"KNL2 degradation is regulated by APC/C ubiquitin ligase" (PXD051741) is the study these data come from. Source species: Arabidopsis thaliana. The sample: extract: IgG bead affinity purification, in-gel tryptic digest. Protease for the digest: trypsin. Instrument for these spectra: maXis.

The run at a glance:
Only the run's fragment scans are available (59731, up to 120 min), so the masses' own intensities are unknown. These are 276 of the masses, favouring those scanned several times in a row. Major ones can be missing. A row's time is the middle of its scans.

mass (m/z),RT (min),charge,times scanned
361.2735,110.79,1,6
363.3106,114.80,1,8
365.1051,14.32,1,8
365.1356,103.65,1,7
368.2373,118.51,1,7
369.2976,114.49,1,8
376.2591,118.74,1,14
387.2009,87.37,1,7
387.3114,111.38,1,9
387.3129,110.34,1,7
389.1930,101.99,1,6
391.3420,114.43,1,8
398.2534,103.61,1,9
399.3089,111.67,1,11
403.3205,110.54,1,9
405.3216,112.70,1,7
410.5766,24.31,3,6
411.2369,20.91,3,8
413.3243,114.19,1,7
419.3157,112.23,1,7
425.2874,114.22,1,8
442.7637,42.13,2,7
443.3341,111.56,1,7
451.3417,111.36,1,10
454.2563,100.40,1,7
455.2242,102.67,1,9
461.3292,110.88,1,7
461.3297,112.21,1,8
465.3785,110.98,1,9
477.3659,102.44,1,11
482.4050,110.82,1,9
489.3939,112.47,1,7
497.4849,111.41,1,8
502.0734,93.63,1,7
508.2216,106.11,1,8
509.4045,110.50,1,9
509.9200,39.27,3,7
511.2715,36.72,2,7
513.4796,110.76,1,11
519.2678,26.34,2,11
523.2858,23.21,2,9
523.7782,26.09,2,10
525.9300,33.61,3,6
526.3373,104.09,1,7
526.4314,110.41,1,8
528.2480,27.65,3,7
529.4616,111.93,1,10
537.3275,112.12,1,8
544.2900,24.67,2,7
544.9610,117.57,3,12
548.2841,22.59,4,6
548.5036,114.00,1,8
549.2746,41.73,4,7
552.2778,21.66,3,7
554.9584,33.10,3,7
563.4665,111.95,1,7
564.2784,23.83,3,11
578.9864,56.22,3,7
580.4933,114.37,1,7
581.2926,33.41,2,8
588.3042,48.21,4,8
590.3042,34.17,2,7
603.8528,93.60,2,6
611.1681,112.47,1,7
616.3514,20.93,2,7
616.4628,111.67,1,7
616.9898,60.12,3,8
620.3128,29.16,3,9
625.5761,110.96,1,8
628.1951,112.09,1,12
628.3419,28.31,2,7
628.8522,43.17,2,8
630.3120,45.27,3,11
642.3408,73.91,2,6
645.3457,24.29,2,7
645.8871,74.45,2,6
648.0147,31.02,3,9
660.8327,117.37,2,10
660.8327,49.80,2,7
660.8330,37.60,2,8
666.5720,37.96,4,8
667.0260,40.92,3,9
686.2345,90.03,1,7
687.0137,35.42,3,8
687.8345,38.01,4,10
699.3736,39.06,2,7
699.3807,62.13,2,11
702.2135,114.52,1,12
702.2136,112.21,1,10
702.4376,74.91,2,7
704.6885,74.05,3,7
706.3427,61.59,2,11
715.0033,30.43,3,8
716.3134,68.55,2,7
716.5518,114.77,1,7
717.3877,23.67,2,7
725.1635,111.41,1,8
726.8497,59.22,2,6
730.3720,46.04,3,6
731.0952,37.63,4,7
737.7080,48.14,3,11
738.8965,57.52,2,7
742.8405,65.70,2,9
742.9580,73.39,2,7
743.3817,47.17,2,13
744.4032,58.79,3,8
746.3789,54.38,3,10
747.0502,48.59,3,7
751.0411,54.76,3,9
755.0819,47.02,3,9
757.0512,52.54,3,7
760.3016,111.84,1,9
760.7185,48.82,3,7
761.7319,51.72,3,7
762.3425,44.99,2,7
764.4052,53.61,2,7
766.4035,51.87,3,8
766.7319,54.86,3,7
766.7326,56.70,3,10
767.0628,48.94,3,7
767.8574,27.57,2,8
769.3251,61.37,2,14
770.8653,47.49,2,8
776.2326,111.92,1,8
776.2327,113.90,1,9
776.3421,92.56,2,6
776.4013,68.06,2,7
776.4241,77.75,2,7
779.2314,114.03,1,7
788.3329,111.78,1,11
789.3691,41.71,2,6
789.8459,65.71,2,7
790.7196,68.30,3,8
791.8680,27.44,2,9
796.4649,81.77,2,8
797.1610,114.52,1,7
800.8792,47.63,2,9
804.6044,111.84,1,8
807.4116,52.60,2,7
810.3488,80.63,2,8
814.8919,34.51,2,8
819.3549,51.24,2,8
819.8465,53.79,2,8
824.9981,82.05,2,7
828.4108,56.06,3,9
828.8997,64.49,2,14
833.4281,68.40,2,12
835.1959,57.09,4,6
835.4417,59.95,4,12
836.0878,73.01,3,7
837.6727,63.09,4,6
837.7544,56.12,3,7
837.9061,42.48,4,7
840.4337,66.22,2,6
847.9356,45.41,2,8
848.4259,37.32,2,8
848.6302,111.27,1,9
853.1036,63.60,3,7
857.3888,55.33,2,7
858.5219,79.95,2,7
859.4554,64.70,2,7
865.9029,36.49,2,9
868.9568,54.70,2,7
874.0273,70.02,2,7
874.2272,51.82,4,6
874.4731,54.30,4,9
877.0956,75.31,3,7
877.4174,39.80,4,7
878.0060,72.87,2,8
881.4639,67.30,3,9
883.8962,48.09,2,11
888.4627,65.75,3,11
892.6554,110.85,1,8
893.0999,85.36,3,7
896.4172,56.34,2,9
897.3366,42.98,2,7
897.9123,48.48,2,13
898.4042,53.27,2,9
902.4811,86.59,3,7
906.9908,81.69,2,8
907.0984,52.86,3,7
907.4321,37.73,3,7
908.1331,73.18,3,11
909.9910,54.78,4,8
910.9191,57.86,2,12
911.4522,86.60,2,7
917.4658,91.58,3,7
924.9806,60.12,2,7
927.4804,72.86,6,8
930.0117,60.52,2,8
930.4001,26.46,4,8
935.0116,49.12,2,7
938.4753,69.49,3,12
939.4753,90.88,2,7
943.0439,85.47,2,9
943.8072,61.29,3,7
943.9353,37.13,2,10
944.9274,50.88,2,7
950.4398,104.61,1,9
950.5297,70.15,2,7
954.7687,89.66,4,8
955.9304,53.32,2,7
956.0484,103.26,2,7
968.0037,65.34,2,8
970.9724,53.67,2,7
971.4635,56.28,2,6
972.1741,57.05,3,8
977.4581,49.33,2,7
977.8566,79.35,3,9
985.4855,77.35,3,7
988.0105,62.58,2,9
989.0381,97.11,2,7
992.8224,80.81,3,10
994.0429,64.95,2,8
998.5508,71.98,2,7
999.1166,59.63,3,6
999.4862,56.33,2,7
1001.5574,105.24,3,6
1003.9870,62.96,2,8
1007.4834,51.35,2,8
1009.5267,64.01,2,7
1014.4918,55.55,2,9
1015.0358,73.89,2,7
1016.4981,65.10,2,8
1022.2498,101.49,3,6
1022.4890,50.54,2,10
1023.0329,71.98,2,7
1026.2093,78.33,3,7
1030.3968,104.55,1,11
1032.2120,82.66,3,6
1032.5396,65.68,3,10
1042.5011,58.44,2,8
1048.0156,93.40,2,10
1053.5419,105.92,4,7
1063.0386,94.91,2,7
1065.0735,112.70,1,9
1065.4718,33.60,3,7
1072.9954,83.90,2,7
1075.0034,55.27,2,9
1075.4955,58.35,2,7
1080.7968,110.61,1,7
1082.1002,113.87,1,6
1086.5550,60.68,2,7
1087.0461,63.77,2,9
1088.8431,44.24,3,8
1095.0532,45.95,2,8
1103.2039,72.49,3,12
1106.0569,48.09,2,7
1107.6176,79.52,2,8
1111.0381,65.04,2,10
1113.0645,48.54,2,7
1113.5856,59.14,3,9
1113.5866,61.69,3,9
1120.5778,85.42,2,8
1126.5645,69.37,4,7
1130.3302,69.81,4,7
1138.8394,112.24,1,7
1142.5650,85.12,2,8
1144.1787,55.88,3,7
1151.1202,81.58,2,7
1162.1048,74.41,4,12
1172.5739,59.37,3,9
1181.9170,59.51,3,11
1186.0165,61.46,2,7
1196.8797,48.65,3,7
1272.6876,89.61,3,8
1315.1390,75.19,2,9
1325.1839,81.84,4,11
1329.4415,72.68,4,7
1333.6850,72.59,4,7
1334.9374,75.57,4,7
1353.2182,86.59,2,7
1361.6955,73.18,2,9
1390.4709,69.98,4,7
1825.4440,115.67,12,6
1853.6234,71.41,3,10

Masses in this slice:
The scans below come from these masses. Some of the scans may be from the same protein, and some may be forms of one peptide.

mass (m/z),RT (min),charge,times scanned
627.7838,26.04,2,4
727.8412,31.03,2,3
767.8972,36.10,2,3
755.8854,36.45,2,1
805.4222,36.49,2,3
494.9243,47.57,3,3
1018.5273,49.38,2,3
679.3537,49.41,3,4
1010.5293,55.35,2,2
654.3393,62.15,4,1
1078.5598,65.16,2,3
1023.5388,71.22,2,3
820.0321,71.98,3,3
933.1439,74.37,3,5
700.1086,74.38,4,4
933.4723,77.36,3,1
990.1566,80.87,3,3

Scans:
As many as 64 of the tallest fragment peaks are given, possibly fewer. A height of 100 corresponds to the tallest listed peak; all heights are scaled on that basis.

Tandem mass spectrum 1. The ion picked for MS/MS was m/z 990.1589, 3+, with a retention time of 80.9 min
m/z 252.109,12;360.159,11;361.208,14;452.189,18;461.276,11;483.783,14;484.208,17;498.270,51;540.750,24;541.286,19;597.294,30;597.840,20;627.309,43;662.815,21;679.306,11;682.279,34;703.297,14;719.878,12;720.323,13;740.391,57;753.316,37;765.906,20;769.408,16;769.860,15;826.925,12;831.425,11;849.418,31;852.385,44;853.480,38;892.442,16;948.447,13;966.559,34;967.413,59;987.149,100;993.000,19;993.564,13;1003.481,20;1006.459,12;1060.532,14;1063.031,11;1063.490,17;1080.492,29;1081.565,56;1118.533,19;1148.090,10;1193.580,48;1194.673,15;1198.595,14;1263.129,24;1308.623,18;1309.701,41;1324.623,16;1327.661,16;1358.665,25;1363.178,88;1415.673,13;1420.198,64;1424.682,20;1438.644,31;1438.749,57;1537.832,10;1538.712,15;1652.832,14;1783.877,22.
Marked peaks: 679.306 [y5]; 849.418 [y7]; 1438.644 [y12]; 765.906 [b16(2+)]; 831.425 [b17(2+)]; 1060.532 [b21(2+)]
Peptide matches:
1. GDIHQGPAVIGLAMVAMSEELGLDM(ox)EIR (60%)

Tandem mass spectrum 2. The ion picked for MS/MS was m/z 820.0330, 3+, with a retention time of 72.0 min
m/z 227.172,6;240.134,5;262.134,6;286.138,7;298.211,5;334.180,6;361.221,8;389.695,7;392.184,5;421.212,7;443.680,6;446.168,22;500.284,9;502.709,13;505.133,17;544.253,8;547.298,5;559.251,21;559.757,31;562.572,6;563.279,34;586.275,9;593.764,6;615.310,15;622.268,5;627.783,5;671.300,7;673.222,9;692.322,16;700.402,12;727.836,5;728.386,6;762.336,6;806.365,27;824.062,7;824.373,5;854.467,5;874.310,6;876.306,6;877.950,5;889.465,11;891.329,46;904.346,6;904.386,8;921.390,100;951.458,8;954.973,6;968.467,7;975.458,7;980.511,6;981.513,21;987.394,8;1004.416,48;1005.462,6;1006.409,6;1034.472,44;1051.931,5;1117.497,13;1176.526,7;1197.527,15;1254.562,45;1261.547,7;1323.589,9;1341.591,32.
Marked peaks: 361.221 [y3]; 563.279 [y5]; 692.322 [y6]; 806.365 [y7]; 921.390 [y8]; 1034.472 [y9]; 1197.527 [y10]; 1254.562 [y11]; 627.783 [y11(2+)]; 1341.591 [y12]; 671.300 [y12(2+)]; 727.836 [y13(2+)]; 505.133 [b4]; 673.222 [b6]; 891.329 [b8]; 1004.416 [b9]; 1117.497 [b10]; 1261.547 [b12]; 1323.589 [y12-H2O]; 968.467 [y18-H2O(2+)]; 874.310 [b8-NH3]; 987.394 [b9-NH3]; 298.211 [int. ALL]; 392.184 [int. YID]; 500.284 [int. PAFAL]
Peptide matches:
1. NDC(cam)DPAFALLSGYIDNEDSSVR (99%)

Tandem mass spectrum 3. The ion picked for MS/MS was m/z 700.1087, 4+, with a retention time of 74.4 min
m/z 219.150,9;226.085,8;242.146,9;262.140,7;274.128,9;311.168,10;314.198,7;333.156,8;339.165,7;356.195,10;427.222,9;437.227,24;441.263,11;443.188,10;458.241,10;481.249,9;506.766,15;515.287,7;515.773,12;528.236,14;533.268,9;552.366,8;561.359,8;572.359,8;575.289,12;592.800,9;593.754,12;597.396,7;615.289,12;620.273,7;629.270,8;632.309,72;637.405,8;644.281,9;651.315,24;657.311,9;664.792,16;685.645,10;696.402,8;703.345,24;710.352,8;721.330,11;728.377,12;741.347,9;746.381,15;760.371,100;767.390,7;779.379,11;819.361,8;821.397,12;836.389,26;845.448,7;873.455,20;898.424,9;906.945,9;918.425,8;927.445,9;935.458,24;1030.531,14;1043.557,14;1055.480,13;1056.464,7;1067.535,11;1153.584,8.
Marked peaks: 575.289 [y5]; 632.309 [y6]; 703.345 [y7]; 760.371 [y8]; 873.455 [y9]; 437.227 [y9(2+)]; 1043.557 [y11]; 443.188 [b8(2+)]; 528.236 [b10(2+)]; 593.754 [b11(2+)]; 629.270 [b12(2+)]; 664.792 [b13(2+)]; 721.330 [b14(2+)]; 821.397 [b16(2+)]; 615.289 [y6-NH3]; 620.273 [b12-H2O(2+)]; 1153.584 [b24-H2O(2+)]
Peptide matches:
1. LSHDTDSEVAMAAIISLGLIGAGTNNAR (90%)

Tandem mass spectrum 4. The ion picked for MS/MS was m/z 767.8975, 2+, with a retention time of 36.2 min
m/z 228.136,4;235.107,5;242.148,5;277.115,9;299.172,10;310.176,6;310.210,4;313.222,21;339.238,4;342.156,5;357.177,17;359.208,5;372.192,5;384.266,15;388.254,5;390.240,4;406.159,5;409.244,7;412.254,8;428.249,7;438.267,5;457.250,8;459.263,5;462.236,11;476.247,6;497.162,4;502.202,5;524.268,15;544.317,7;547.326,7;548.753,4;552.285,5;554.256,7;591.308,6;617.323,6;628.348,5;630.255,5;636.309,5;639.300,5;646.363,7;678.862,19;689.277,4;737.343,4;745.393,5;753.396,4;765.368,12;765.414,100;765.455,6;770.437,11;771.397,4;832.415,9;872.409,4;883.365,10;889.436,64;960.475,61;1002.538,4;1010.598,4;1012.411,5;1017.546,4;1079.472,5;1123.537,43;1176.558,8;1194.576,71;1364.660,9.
Marked peaks: 388.254 [y3]; 617.323 [y5]; 745.393 [y6]; 832.415 [y7]; 889.436 [y8]; 960.475 [y9]; 1123.537 [y10]; 1194.576 [y11]; 1364.660 [y13]; 228.136 [b3]; 412.254 [b5]; 646.363 [b7]; 872.409 [y8-NH3]; 1176.558 [y11-H2O]; 628.348 [b7-H2O]; 235.107 [int. AY]; 242.148 [int. QI]; 357.177 [int. DQI]
Peptide matches:
1. GLGIAYAGSQNDQIK (99%)

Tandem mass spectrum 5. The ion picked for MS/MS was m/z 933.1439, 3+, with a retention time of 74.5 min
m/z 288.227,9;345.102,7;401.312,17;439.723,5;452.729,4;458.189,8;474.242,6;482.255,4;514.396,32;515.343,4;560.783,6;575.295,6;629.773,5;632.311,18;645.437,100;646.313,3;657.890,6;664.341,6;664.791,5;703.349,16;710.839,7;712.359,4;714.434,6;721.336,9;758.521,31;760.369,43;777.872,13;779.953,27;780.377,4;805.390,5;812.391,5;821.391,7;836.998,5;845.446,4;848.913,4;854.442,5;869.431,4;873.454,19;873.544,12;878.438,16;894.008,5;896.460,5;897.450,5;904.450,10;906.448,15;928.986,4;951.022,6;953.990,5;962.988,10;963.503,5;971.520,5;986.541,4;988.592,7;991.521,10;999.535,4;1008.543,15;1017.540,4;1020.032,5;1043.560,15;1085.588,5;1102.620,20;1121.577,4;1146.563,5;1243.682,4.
The same neutral mass as scan 3, at another charge and at about the same time. Shared peaks include scan 3's b14(2+), b16(2+), y5, y6, y7, y8, y9 and y11.
Marked peaks: 474.242 [y4]; 575.295 [y5]; 632.311 [y6]; 703.349 [y7]; 760.369 [y8]; 873.454 [y9]; 986.541 [y10]; 1043.560 [y11]; 1243.682 [y13]; 664.791 [b13(2+)]; 721.336 [b14(2+)]; 777.872 [b15(2+)]; 821.391 [b16(2+)]; 906.448 [b18(2+)]; 962.988 [b19(2+)]; 812.391 [b16-H2O(2+)]; 897.450 [b18-H2O(2+)]; 953.990 [b19-H2O(2+)]
Peptide matches:
1. LSHDTDSEVAMAAIISLGLIGAGTNNAR (90%)

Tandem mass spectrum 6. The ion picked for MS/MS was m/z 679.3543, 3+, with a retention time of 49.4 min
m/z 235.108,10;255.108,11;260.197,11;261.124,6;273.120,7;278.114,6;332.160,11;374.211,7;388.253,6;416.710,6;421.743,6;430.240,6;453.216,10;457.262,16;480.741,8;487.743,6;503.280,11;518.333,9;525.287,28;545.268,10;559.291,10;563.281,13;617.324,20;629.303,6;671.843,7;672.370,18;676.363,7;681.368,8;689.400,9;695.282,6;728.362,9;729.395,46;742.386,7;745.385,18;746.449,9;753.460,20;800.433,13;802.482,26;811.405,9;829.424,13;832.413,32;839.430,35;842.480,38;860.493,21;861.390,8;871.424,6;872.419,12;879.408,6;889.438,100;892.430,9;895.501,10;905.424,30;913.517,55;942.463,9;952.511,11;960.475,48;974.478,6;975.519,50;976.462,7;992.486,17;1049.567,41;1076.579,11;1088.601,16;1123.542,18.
Compared with scan 4, the neutral mass is about 501.26 Da heavier. Shared peaks include scan 4's y3, y5, y6, y7, y8, y9 and y10. Shifted by that mass: that scan's b3 to 729.395 (b8 here), b5 to 913.517 (b10 here).
Marked peaks: 260.197 [y2]; 388.253 [y3]; 503.280 [y4]; 617.324 [y5]; 745.385 [y6]; 832.413 [y7]; 416.710 [y7(2+)]; 889.438 [y8]; 960.475 [y9]; 480.741 [y9(2+)]; 1123.542 [y10]; 559.291 [b6]; 672.370 [b7]; 729.395 [b8]; 842.480 [b9]; 913.517 [b10]; 1076.579 [b11]; 728.362 [y6-NH3]; 871.424 [y8-H2O]; 942.463 [y9-H2O]; 895.501 [b10-H2O]; 235.108 [int. AY]; 255.108 [int. GSQ-H2O]; 273.120 [int. GSQ]
Peptide matches:
1. IGAIM(ox)GLGIAYAGSQNDQIK (99%)

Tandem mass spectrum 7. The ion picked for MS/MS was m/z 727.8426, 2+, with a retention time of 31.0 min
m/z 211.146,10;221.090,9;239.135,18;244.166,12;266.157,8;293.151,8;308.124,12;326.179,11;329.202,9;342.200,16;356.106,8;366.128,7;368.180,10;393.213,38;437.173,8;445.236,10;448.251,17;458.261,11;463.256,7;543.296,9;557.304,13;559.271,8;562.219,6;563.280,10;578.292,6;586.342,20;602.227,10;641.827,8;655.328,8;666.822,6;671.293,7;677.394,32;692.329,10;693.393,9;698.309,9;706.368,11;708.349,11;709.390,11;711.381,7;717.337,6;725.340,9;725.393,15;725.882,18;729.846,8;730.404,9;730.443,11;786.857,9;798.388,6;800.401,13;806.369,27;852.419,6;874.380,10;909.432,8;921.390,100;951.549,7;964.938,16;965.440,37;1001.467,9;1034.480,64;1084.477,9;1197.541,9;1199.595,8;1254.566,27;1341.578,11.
Relative to scan 2, the neutral mass is about 1003.41 Da lighter. Recurring here: that scan's y6, y7, y8, y9, y10, y11, y12 and y12(2+).
Marked peaks: 448.251 [y4]; 563.280 [y5]; 692.329 [y6]; 806.369 [y7]; 921.390 [y8]; 1034.480 [y9]; 1197.541 [y10]; 1254.566 [y11]; 1341.578 [y12]; 671.293 [y12(2+)]; 874.380 [b8-H2O]; 308.124 [int. SGY]
Peptide matches:
1. LSGYIDNEDSSVR (99%)

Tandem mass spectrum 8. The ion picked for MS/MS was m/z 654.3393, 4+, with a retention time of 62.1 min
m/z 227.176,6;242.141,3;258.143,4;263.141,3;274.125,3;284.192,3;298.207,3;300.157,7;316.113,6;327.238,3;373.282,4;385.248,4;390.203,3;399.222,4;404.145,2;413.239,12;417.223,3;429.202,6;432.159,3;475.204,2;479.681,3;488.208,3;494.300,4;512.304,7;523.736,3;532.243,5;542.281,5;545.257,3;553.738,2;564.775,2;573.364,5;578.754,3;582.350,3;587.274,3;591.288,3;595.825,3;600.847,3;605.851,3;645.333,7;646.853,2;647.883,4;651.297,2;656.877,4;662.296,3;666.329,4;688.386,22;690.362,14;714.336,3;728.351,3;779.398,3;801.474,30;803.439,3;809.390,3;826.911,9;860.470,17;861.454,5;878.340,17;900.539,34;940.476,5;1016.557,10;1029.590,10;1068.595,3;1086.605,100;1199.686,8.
Marked peaks: 591.288 [y5]; 690.362 [y6]; 803.439 [y7]; 860.470 [y8]; 1016.557 [y10]; 878.340 [b7]; 488.208 [b8(2+)]; 587.274 [b10(2+)]; 651.297 [b12(2+)]; 479.681 [b8-NH3(2+)]; 578.754 [b10-NH3(2+)]
Peptide matches:
1. YFHSNDNPVVAGALLGVGIVNC(cam)GIK (90%)

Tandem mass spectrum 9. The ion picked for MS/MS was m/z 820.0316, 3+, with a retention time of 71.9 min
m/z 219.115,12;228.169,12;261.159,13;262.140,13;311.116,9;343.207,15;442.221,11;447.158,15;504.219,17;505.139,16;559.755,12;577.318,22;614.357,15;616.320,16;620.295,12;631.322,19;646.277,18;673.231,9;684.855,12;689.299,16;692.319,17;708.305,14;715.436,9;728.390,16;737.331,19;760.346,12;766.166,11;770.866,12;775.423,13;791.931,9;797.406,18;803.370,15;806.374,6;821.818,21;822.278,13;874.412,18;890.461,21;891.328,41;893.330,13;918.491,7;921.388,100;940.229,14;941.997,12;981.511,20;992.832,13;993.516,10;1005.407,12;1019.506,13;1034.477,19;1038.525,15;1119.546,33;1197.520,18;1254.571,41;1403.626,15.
Same precursor as scan 2 and at about the same time. Shared peaks include that scan's b6, b8, y6, y7, y8, y9, y10 and y11.
Marked peaks: 692.319 [y6]; 806.374 [y7]; 921.388 [y8]; 1034.477 [y9]; 1197.520 [y10]; 1254.571 [y11]; 505.139 [b4]; 673.231 [b6]; 891.328 [b8]; 343.207 [y3-H2O]
Peptide matches:
1. NDC(cam)DPAFALLSGYIDNEDSSVR (90%)

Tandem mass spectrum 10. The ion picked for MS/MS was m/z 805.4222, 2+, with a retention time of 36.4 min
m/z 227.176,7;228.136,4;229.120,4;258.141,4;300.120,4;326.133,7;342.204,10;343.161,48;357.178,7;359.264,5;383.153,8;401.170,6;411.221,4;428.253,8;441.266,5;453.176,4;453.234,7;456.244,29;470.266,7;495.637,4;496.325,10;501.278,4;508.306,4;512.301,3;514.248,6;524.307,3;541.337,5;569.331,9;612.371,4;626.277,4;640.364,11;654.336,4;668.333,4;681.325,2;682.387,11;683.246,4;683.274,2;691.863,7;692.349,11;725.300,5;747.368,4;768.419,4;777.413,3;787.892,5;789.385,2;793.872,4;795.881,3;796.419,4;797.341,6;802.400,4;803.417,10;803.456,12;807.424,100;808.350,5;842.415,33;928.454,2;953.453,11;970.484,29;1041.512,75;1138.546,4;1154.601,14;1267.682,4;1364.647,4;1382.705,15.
Marked peaks: 359.264 [y3]; 496.325 [y4]; 682.387 [y6]; 842.415 [y7]; 970.484 [y8]; 1041.512 [y9]; 1154.601 [y10]; 1267.682 [y11]; 1382.705 [y12]; 691.863 [y12(2+)]; 228.136 [b2]; 343.161 [b3]; 456.244 [b4]; 569.331 [b5]; 640.364 [b6]; 768.419 [b7]; 928.454 [b8]; 1364.647 [b12]; 953.453 [y8-NH3]; 747.368 [y13-NH3(2+)]; 326.133 [b3-NH3]; 428.253 [a4]; 541.337 [a5]; 612.371 [a6]; 796.419 [p-H2O(2+)]; 227.176 [int. LL]; 229.120 [int. DL]; 342.204 [int. DLL]; 357.178 [int. QDL]
Peptide matches:
1. VQDLLAQC(cam)GEHLVK (99%)

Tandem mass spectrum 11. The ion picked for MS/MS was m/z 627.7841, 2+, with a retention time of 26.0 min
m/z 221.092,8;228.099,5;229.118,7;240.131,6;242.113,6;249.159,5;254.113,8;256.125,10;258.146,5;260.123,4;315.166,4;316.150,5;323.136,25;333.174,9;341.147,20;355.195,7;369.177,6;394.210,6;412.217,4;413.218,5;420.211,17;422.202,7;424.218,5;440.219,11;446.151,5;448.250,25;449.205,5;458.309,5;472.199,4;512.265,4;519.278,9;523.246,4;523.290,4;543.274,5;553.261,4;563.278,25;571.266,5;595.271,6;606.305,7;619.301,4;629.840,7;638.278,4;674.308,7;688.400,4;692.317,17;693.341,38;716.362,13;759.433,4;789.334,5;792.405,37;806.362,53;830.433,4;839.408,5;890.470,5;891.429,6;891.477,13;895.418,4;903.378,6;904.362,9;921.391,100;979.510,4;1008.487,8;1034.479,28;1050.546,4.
Compared with scan 7, the neutral mass is about 200.12 Da lighter. The peaks in common include that scan's y4, y5, y6, y7, y8 and y9.
Marked peaks: 448.250 [y4]; 563.278 [y5]; 692.317 [y6]; 806.362 [y7]; 921.391 [y8]; 1034.479 [y9]; 221.092 [b2]; 449.205 [b4]; 674.308 [y6-H2O]; 789.334 [y7-NH3]; 903.378 [y8-H2O]; 904.362 [y8-NH3]; 229.118 [int. ID]; 446.151 [int. NEDS]
Peptide matches:
1. GYIDNEDSSVR (99%)

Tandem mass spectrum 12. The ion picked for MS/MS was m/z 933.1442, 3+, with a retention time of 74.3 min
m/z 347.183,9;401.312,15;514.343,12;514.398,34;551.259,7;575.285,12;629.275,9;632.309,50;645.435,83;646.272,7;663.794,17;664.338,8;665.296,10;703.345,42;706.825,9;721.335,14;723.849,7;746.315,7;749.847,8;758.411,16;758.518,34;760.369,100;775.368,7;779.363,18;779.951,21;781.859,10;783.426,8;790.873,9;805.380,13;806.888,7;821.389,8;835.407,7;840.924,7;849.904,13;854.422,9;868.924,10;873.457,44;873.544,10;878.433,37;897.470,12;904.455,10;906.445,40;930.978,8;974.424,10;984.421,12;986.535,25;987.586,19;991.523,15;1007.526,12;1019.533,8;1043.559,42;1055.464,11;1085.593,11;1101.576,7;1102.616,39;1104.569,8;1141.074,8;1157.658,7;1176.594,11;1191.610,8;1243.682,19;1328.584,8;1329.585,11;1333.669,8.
Same precursor as scan 5 and at about the same time. Recurring here: that scan's y5, y6, y7, y8, y9, y10, y11 and y13.
Marked peaks: 575.285 [y5]; 632.309 [y6]; 703.345 [y7]; 760.369 [y8]; 873.457 [y9]; 986.535 [y10]; 1043.559 [y11]; 1243.682 [y13]; 984.421 [b9]; 1055.464 [b10]; 629.275 [b12(2+)]; 1328.584 [b13]; 721.335 [b14(2+)]; 821.389 [b16(2+)]; 906.445 [b18(2+)]; 1019.533 [b20(2+)]; 1333.669 [y27-H2O(2+)]; 868.924 [b17-H2O(2+)]; 1329.585 [b13+i]
Peptide matches:
1. LSHDTDSEVAMAAIISLGLIGAGTNNAR (99%)

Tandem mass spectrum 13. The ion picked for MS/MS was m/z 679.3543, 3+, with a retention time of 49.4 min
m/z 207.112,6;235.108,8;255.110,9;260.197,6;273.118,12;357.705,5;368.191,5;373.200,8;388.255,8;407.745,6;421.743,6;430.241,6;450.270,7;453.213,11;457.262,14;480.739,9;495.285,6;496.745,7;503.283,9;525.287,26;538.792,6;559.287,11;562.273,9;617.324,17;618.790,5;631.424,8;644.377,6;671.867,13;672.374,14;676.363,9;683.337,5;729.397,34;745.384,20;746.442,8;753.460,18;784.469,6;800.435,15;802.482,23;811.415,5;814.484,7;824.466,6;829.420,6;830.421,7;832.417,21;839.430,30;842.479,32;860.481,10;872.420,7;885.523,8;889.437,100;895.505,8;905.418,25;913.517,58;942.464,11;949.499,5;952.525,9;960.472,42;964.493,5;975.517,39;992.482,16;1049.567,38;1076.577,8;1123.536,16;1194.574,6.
Same precursor as scan 6 and at about the same time. Recurring here: that scan's y4, y5, y6, y7, y8, y9, y9(2+) and y10.
Marked peaks: 260.197 [y2]; 388.255 [y3]; 503.283 [y4]; 617.324 [y5]; 745.384 [y6]; 373.200 [y6(2+)]; 832.417 [y7]; 889.437 [y8]; 960.472 [y9]; 480.739 [y9(2+)]; 1123.536 [y10]; 562.273 [y10(2+)]; 1194.574 [y11]; 559.287 [b6]; 672.374 [b7]; 729.397 [b8]; 842.479 [b9]; 913.517 [b10]; 1076.577 [b11]; 872.420 [y8-NH3]; 942.464 [y9-H2O]; 824.466 [b9-H2O]; 895.505 [b10-H2O]; 644.377 [a7]; 814.484 [a9]; 885.523 [a10]; 207.112 [int. AY-CO]; 235.108 [int. AY]; 255.110 [int. GSQ-H2O]; 273.118 [int. GSQ]
Peptide matches:
1. IGAIM(ox)GLGIAYAGSQNDQIK (99%)

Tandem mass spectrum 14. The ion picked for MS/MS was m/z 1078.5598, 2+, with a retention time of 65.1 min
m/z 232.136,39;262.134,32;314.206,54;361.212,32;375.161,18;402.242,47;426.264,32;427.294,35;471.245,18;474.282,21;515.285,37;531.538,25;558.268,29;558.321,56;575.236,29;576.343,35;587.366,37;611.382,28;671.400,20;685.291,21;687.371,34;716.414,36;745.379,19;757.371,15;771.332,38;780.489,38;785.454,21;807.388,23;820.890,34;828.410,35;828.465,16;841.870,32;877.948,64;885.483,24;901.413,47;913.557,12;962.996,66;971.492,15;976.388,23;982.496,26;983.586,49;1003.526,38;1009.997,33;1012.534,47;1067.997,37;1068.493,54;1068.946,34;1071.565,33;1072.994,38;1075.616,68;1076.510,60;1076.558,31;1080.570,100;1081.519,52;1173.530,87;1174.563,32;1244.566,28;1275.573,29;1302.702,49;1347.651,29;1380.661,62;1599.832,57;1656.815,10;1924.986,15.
Marked peaks: 558.321 [y6]; 671.400 [y7]; 983.586 [y11]; 1173.530 [b10]; 1244.566 [b11]; 828.410 [b16(2+)]; 877.948 [b17(2+)]; 1924.986 [b19]; 962.996 [b19(2+)]; 1012.534 [b20(2+)]; 1003.526 [b20-H2O(2+)]
Peptide matches:
1. YFHSNDNPVVAGALLGVGIVN (90%)

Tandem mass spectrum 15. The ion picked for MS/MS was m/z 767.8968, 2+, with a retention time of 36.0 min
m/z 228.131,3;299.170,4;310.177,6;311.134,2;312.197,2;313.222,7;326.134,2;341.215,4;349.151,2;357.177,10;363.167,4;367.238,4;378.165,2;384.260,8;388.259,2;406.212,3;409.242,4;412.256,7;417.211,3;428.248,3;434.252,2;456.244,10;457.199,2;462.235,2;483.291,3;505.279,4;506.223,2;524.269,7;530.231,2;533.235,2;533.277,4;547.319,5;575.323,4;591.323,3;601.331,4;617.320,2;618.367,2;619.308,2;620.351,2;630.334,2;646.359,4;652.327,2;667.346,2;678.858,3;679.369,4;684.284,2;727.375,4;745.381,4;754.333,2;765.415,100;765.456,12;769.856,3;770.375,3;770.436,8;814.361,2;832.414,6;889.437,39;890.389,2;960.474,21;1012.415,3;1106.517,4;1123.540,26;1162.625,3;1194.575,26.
Same precursor as scan 4 and at about the same time. The peaks in common include scan 4's y3, y5, y6, y7, y8, y9, y10 and y11.
Marked peaks: 388.259 [y3]; 617.320 [y5]; 745.381 [y6]; 832.414 [y7]; 889.437 [y8]; 960.474 [y9]; 1123.540 [y10]; 1194.575 [y11]; 228.131 [b3]; 341.215 [b4]; 412.256 [b5]; 575.323 [b6]; 646.359 [b7]; 727.375 [y6-H2O]; 1106.517 [y10-NH3]; 313.222 [a4]; 384.260 [a5]; 357.177 [int. DQI]; 363.167 [int. AYAG]
Peptide matches:
1. GLGIAYAGSQNDQIK (99%)

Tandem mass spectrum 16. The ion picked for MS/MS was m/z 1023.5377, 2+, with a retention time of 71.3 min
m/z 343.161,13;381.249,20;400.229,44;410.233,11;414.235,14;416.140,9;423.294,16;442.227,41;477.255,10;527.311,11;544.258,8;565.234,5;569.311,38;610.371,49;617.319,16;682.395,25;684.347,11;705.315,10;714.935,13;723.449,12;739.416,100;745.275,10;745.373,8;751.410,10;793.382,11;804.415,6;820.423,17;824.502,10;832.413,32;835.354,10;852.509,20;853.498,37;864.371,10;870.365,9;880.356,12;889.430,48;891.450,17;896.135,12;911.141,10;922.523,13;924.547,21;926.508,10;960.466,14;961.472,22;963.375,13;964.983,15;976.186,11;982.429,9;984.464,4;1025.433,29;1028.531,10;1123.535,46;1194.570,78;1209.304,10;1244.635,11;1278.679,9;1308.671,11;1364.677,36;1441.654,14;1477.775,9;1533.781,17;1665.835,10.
Compared with scan 6, the neutral mass is about 10.02 Da heavier. Recurring here: scan 6's y5, y7, y8, y9 and y10. Moved by the same mass: that scan's b6 to 569.311, b7 to 682.395, b8 to 739.416, b9 to 852.509.
Marked peaks: 617.319 [y5]; 832.413 [y7]; 889.430 [y8]; 960.466 [y9]; 1123.535 [y10]; 1194.570 [y11]; 1364.677 [y13]; 1477.775 [y14]; 1665.835 [y16]; 381.249 [b4]; 569.311 [b6]; 682.395 [b7]; 739.416 [b8]; 852.509 [b9]; 824.502 [a9]
Peptide matches:
1. (+26)-IGAIMGLGIAYAGSQNDQIK (90%)

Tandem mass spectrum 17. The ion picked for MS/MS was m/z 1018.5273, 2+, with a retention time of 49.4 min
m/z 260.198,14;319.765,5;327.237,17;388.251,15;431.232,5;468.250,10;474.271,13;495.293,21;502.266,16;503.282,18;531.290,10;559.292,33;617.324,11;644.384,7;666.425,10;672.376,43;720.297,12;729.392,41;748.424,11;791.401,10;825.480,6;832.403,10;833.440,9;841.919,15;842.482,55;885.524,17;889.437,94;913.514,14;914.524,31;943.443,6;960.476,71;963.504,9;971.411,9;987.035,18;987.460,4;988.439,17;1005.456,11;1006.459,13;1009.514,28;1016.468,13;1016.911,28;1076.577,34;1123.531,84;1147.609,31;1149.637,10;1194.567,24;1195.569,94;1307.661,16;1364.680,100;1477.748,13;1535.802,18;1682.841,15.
Same neutral mass as scan 6, at another charge and at about the same time. Shared peaks include scan 6's y2, y3, y4, y5, y7, y8, y9 and y10.
Marked peaks: 260.198 [y2]; 388.251 [y3]; 503.282 [y4]; 617.324 [y5]; 832.403 [y7]; 889.437 [y8]; 960.476 [y9]; 1123.531 [y10]; 1194.567 [y11]; 1307.661 [y12]; 1364.680 [y13]; 1477.748 [y14]; 502.266 [b5]; 559.292 [b6]; 672.376 [b7]; 729.392 [b8]; 842.482 [b9]; 913.514 [b10]; 1076.577 [b11]; 1147.609 [b12]; 943.443 [y9-NH3]; 495.293 [b6-CH4SO]; 474.271 [a5]; 885.524 [a10]; 1009.514 [p-H2O(2+)]; 431.232 [int. IM(ox)GL]
Peptide matches:
1. IGAIM(ox)GLGIAYAGSQNDQIK (99%)

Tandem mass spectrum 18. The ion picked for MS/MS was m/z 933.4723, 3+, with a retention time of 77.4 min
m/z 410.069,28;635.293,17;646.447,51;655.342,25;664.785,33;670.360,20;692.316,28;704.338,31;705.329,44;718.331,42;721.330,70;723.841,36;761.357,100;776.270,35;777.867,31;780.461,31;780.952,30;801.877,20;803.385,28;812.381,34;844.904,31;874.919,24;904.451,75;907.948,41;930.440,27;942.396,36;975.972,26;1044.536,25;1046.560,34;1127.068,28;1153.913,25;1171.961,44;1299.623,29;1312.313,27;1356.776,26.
Marked peaks: 704.338 [y7]; 761.357 [y8]; 1044.536 [y11]; 1299.623 [y26(2+)]; 664.785 [b13(2+)]; 721.330 [b14(2+)]; 777.867 [b15(2+)]; 670.360 [y14-H2O(2+)]; 812.381 [b16-H2O(2+)]
Peptide matches:
1. LSHDTDSEVAMAAIISLGLIGAGTN(deam)NAR (35%)
2. LSHDTDSEVAMAAIISLGLIGAGTNN(deam)AR (35%)

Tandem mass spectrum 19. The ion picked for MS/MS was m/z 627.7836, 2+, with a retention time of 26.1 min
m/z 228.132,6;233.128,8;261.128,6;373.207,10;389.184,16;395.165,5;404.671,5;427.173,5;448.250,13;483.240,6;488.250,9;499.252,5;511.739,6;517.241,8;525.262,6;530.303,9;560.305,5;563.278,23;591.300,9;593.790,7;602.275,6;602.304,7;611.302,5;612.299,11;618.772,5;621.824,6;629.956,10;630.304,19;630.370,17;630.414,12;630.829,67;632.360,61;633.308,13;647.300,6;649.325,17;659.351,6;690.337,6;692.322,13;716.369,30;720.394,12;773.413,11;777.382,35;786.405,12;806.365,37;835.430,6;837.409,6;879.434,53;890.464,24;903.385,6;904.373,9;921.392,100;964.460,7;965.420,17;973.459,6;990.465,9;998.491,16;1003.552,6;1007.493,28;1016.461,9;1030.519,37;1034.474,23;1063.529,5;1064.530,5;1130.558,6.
Same precursor as scan 11 and at about the same time. The peaks in common include scan 11's y4, y5, y6, y7, y8 and y9.
Marked peaks: 448.250 [y4]; 563.278 [y5]; 692.322 [y6]; 806.365 [y7]; 921.392 [y8]; 1034.474 [y9]; 903.385 [y8-H2O]; 1016.461 [y9-H2O]; 618.772 [p-H2O(2+)]
Peptide matches:
1. GYIDNEDSSVR (99%)

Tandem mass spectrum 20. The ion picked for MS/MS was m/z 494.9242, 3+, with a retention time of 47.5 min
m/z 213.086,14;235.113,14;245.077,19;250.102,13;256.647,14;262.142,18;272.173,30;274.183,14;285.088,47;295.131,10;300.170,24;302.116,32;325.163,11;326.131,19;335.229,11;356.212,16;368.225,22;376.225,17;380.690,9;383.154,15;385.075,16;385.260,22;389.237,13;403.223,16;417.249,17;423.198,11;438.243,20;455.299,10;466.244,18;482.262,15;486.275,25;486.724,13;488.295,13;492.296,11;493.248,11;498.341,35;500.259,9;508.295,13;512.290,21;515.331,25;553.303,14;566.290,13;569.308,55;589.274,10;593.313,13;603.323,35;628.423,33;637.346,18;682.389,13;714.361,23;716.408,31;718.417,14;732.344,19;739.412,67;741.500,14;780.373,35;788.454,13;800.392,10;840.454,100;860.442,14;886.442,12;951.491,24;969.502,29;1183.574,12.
Marked peaks: 262.142 [y2]; 512.290 [y4]; 256.647 [y4(2+)]; 569.308 [y5]; 682.389 [y6]; 739.412 [y7]; 840.454 [y8]; 969.502 [y9]; 1183.574 [y11]; 300.170 [b2]; 951.491 [y9-H2O]; 272.173 [a2]; 423.198 [int. GHLD]
Peptide matches:
1. LWDVETGLGHLDK (99%)

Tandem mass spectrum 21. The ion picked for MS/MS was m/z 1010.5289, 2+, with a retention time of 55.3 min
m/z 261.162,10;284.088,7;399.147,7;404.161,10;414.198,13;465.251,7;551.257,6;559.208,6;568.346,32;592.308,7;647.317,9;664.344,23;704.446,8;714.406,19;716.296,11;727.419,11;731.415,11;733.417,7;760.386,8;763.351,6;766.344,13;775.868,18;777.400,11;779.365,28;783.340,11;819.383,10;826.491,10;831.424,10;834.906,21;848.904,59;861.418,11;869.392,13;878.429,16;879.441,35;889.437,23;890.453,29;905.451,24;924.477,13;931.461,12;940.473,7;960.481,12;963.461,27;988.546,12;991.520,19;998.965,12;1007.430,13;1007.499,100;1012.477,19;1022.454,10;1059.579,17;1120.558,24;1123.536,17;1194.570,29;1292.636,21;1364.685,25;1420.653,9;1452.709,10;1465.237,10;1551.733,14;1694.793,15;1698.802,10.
Compared with scan 17, the neutral mass is about 16.00 Da lighter. Recurring here: that scan's y8, y9, y10, y11 and y13. Shifted by that mass: scan 17's b9 to 826.491.
Marked peaks: 889.437 [y8]; 960.481 [y9]; 1123.536 [y10]; 1194.570 [y11]; 1364.685 [y13]; 826.491 [b9]
Peptide matches:
1. IGAIMGLGIAYAGSQNDQIK (90%)

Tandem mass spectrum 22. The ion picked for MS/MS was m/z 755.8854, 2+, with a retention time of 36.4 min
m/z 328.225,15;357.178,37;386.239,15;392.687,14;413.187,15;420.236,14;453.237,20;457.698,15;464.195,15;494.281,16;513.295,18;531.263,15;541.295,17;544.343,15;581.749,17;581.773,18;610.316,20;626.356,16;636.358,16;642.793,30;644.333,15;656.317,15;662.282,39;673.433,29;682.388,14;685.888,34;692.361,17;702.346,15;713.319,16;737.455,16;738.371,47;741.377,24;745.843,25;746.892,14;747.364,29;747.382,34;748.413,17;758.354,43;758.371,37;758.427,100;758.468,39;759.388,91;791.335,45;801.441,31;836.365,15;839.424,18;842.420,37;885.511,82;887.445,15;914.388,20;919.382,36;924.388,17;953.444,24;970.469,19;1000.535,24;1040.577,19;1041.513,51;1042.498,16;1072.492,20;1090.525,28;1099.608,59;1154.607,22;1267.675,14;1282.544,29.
Compared with scan 10, this peptide measures about 99.07 Da lighter. Shared peaks include scan 10's y6, y7, y8, y9, y10 and y11. Shifted by that mass: that scan's b4 to 357.178 (b3 here), b6 to 541.295 (b5 here).
Marked peaks: 682.388 [y6]; 842.420 [y7]; 970.469 [y8]; 1041.513 [y9]; 1154.607 [y10]; 1267.675 [y11]; 357.178 [b3]; 541.295 [b5]; 953.444 [y8-NH3]; 453.237 [b4-NH3]; 746.892 [p-H2O(2+)]; 747.382 [p-NH3(2+)]
Peptide matches:
1. QDLLAQC(cam)GEHLVK (99%)

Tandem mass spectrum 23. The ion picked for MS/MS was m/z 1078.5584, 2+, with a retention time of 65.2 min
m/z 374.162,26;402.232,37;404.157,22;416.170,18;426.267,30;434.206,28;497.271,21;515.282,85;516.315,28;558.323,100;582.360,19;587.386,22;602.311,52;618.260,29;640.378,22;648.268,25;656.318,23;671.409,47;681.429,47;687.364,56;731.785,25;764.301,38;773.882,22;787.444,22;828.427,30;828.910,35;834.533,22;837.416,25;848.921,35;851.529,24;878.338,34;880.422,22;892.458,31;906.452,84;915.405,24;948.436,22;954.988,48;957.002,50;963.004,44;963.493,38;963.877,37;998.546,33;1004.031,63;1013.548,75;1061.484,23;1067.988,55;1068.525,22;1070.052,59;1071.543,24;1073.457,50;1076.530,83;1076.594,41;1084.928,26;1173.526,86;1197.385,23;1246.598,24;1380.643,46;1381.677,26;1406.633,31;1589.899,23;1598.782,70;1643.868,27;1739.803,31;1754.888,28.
Same precursor as scan 14 and at about the same time. The peaks in common include scan 14's b10, b16(2+), b19(2+), y6 and y7.
Marked peaks: 402.232 [y4]; 558.323 [y6]; 671.409 [y7]; 764.301 [b6]; 878.338 [b7]; 1173.526 [b10]; 1598.782 [b15]; 828.427 [b16(2+)]; 1754.888 [b17]; 906.452 [b18(2+)]; 963.004 [b19(2+)]; 1004.031 [b20-NH3(2+)]; 1070.052 [p-NH3(2+)]
Peptide matches:
1. YFHSNDNPVVAGALLGVGIVN (90%)

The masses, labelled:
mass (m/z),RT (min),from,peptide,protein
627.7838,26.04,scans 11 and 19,GYIDNEDSSVR,RPN1B
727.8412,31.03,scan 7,LSGYIDNEDSSVR,RPN1B
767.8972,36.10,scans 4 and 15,GLGIAYAGSQNDQIK,RPN1B
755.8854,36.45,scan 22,QDLLAQC(cam)GEHLVK,RPN1B
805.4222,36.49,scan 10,VQDLLAQC(cam)GEHLVK,RPN1B
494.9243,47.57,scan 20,LWDVETGLGHLDK,RPN1B
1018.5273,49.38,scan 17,IGAIM(ox)GLGIAYAGSQNDQIK,RPN1B
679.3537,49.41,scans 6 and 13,IGAIM(ox)GLGIAYAGSQNDQIK,RPN1B
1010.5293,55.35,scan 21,IGAIMGLGIAYAGSQNDQIK,RPN1B
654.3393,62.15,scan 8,YFHSNDNPVVAGALLGVGIVNC(cam)GIK,RPN1B
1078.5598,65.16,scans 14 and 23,YFHSNDNPVVAGALLGVGIVN,RPN1B
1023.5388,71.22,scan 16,(+26)-IGAIMGLGIAYAGSQNDQIK,RPN1B
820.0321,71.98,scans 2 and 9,NDC(cam)DPAFALLSGYIDNEDSSVR,RPN1B
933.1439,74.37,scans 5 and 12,LSHDTDSEVAMAAIISLGLIGAGTNNAR,RPN1B
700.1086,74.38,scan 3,LSHDTDSEVAMAAIISLGLIGAGTNNAR,RPN1B
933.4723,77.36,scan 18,LSHDTDSEVAMAAIISLGLIGAGTN(deam)NAR (only a guess),"RPN1B, if the peptide is right"
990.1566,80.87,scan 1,GDIHQGPAVIGLAMVAMSEELGLDM(ox)EIR (uncertain),"RPN1B, if the peptide is right"

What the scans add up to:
- Scans 2, 3, 4, 5, 6, 7, 8, 9, 10, 11, 12, 13, 14, 15, 16, 17, 19, 20, 21, 22 and 23: 11 peptides of 26S proteasome non-ATPase regulatory subunit 2 homolog B (RPN1B, Q6XJG8). These scans cover residues 424-503, 614-627 and 695-722 of its 891 residues. Scans 1 and 18 may belong here too.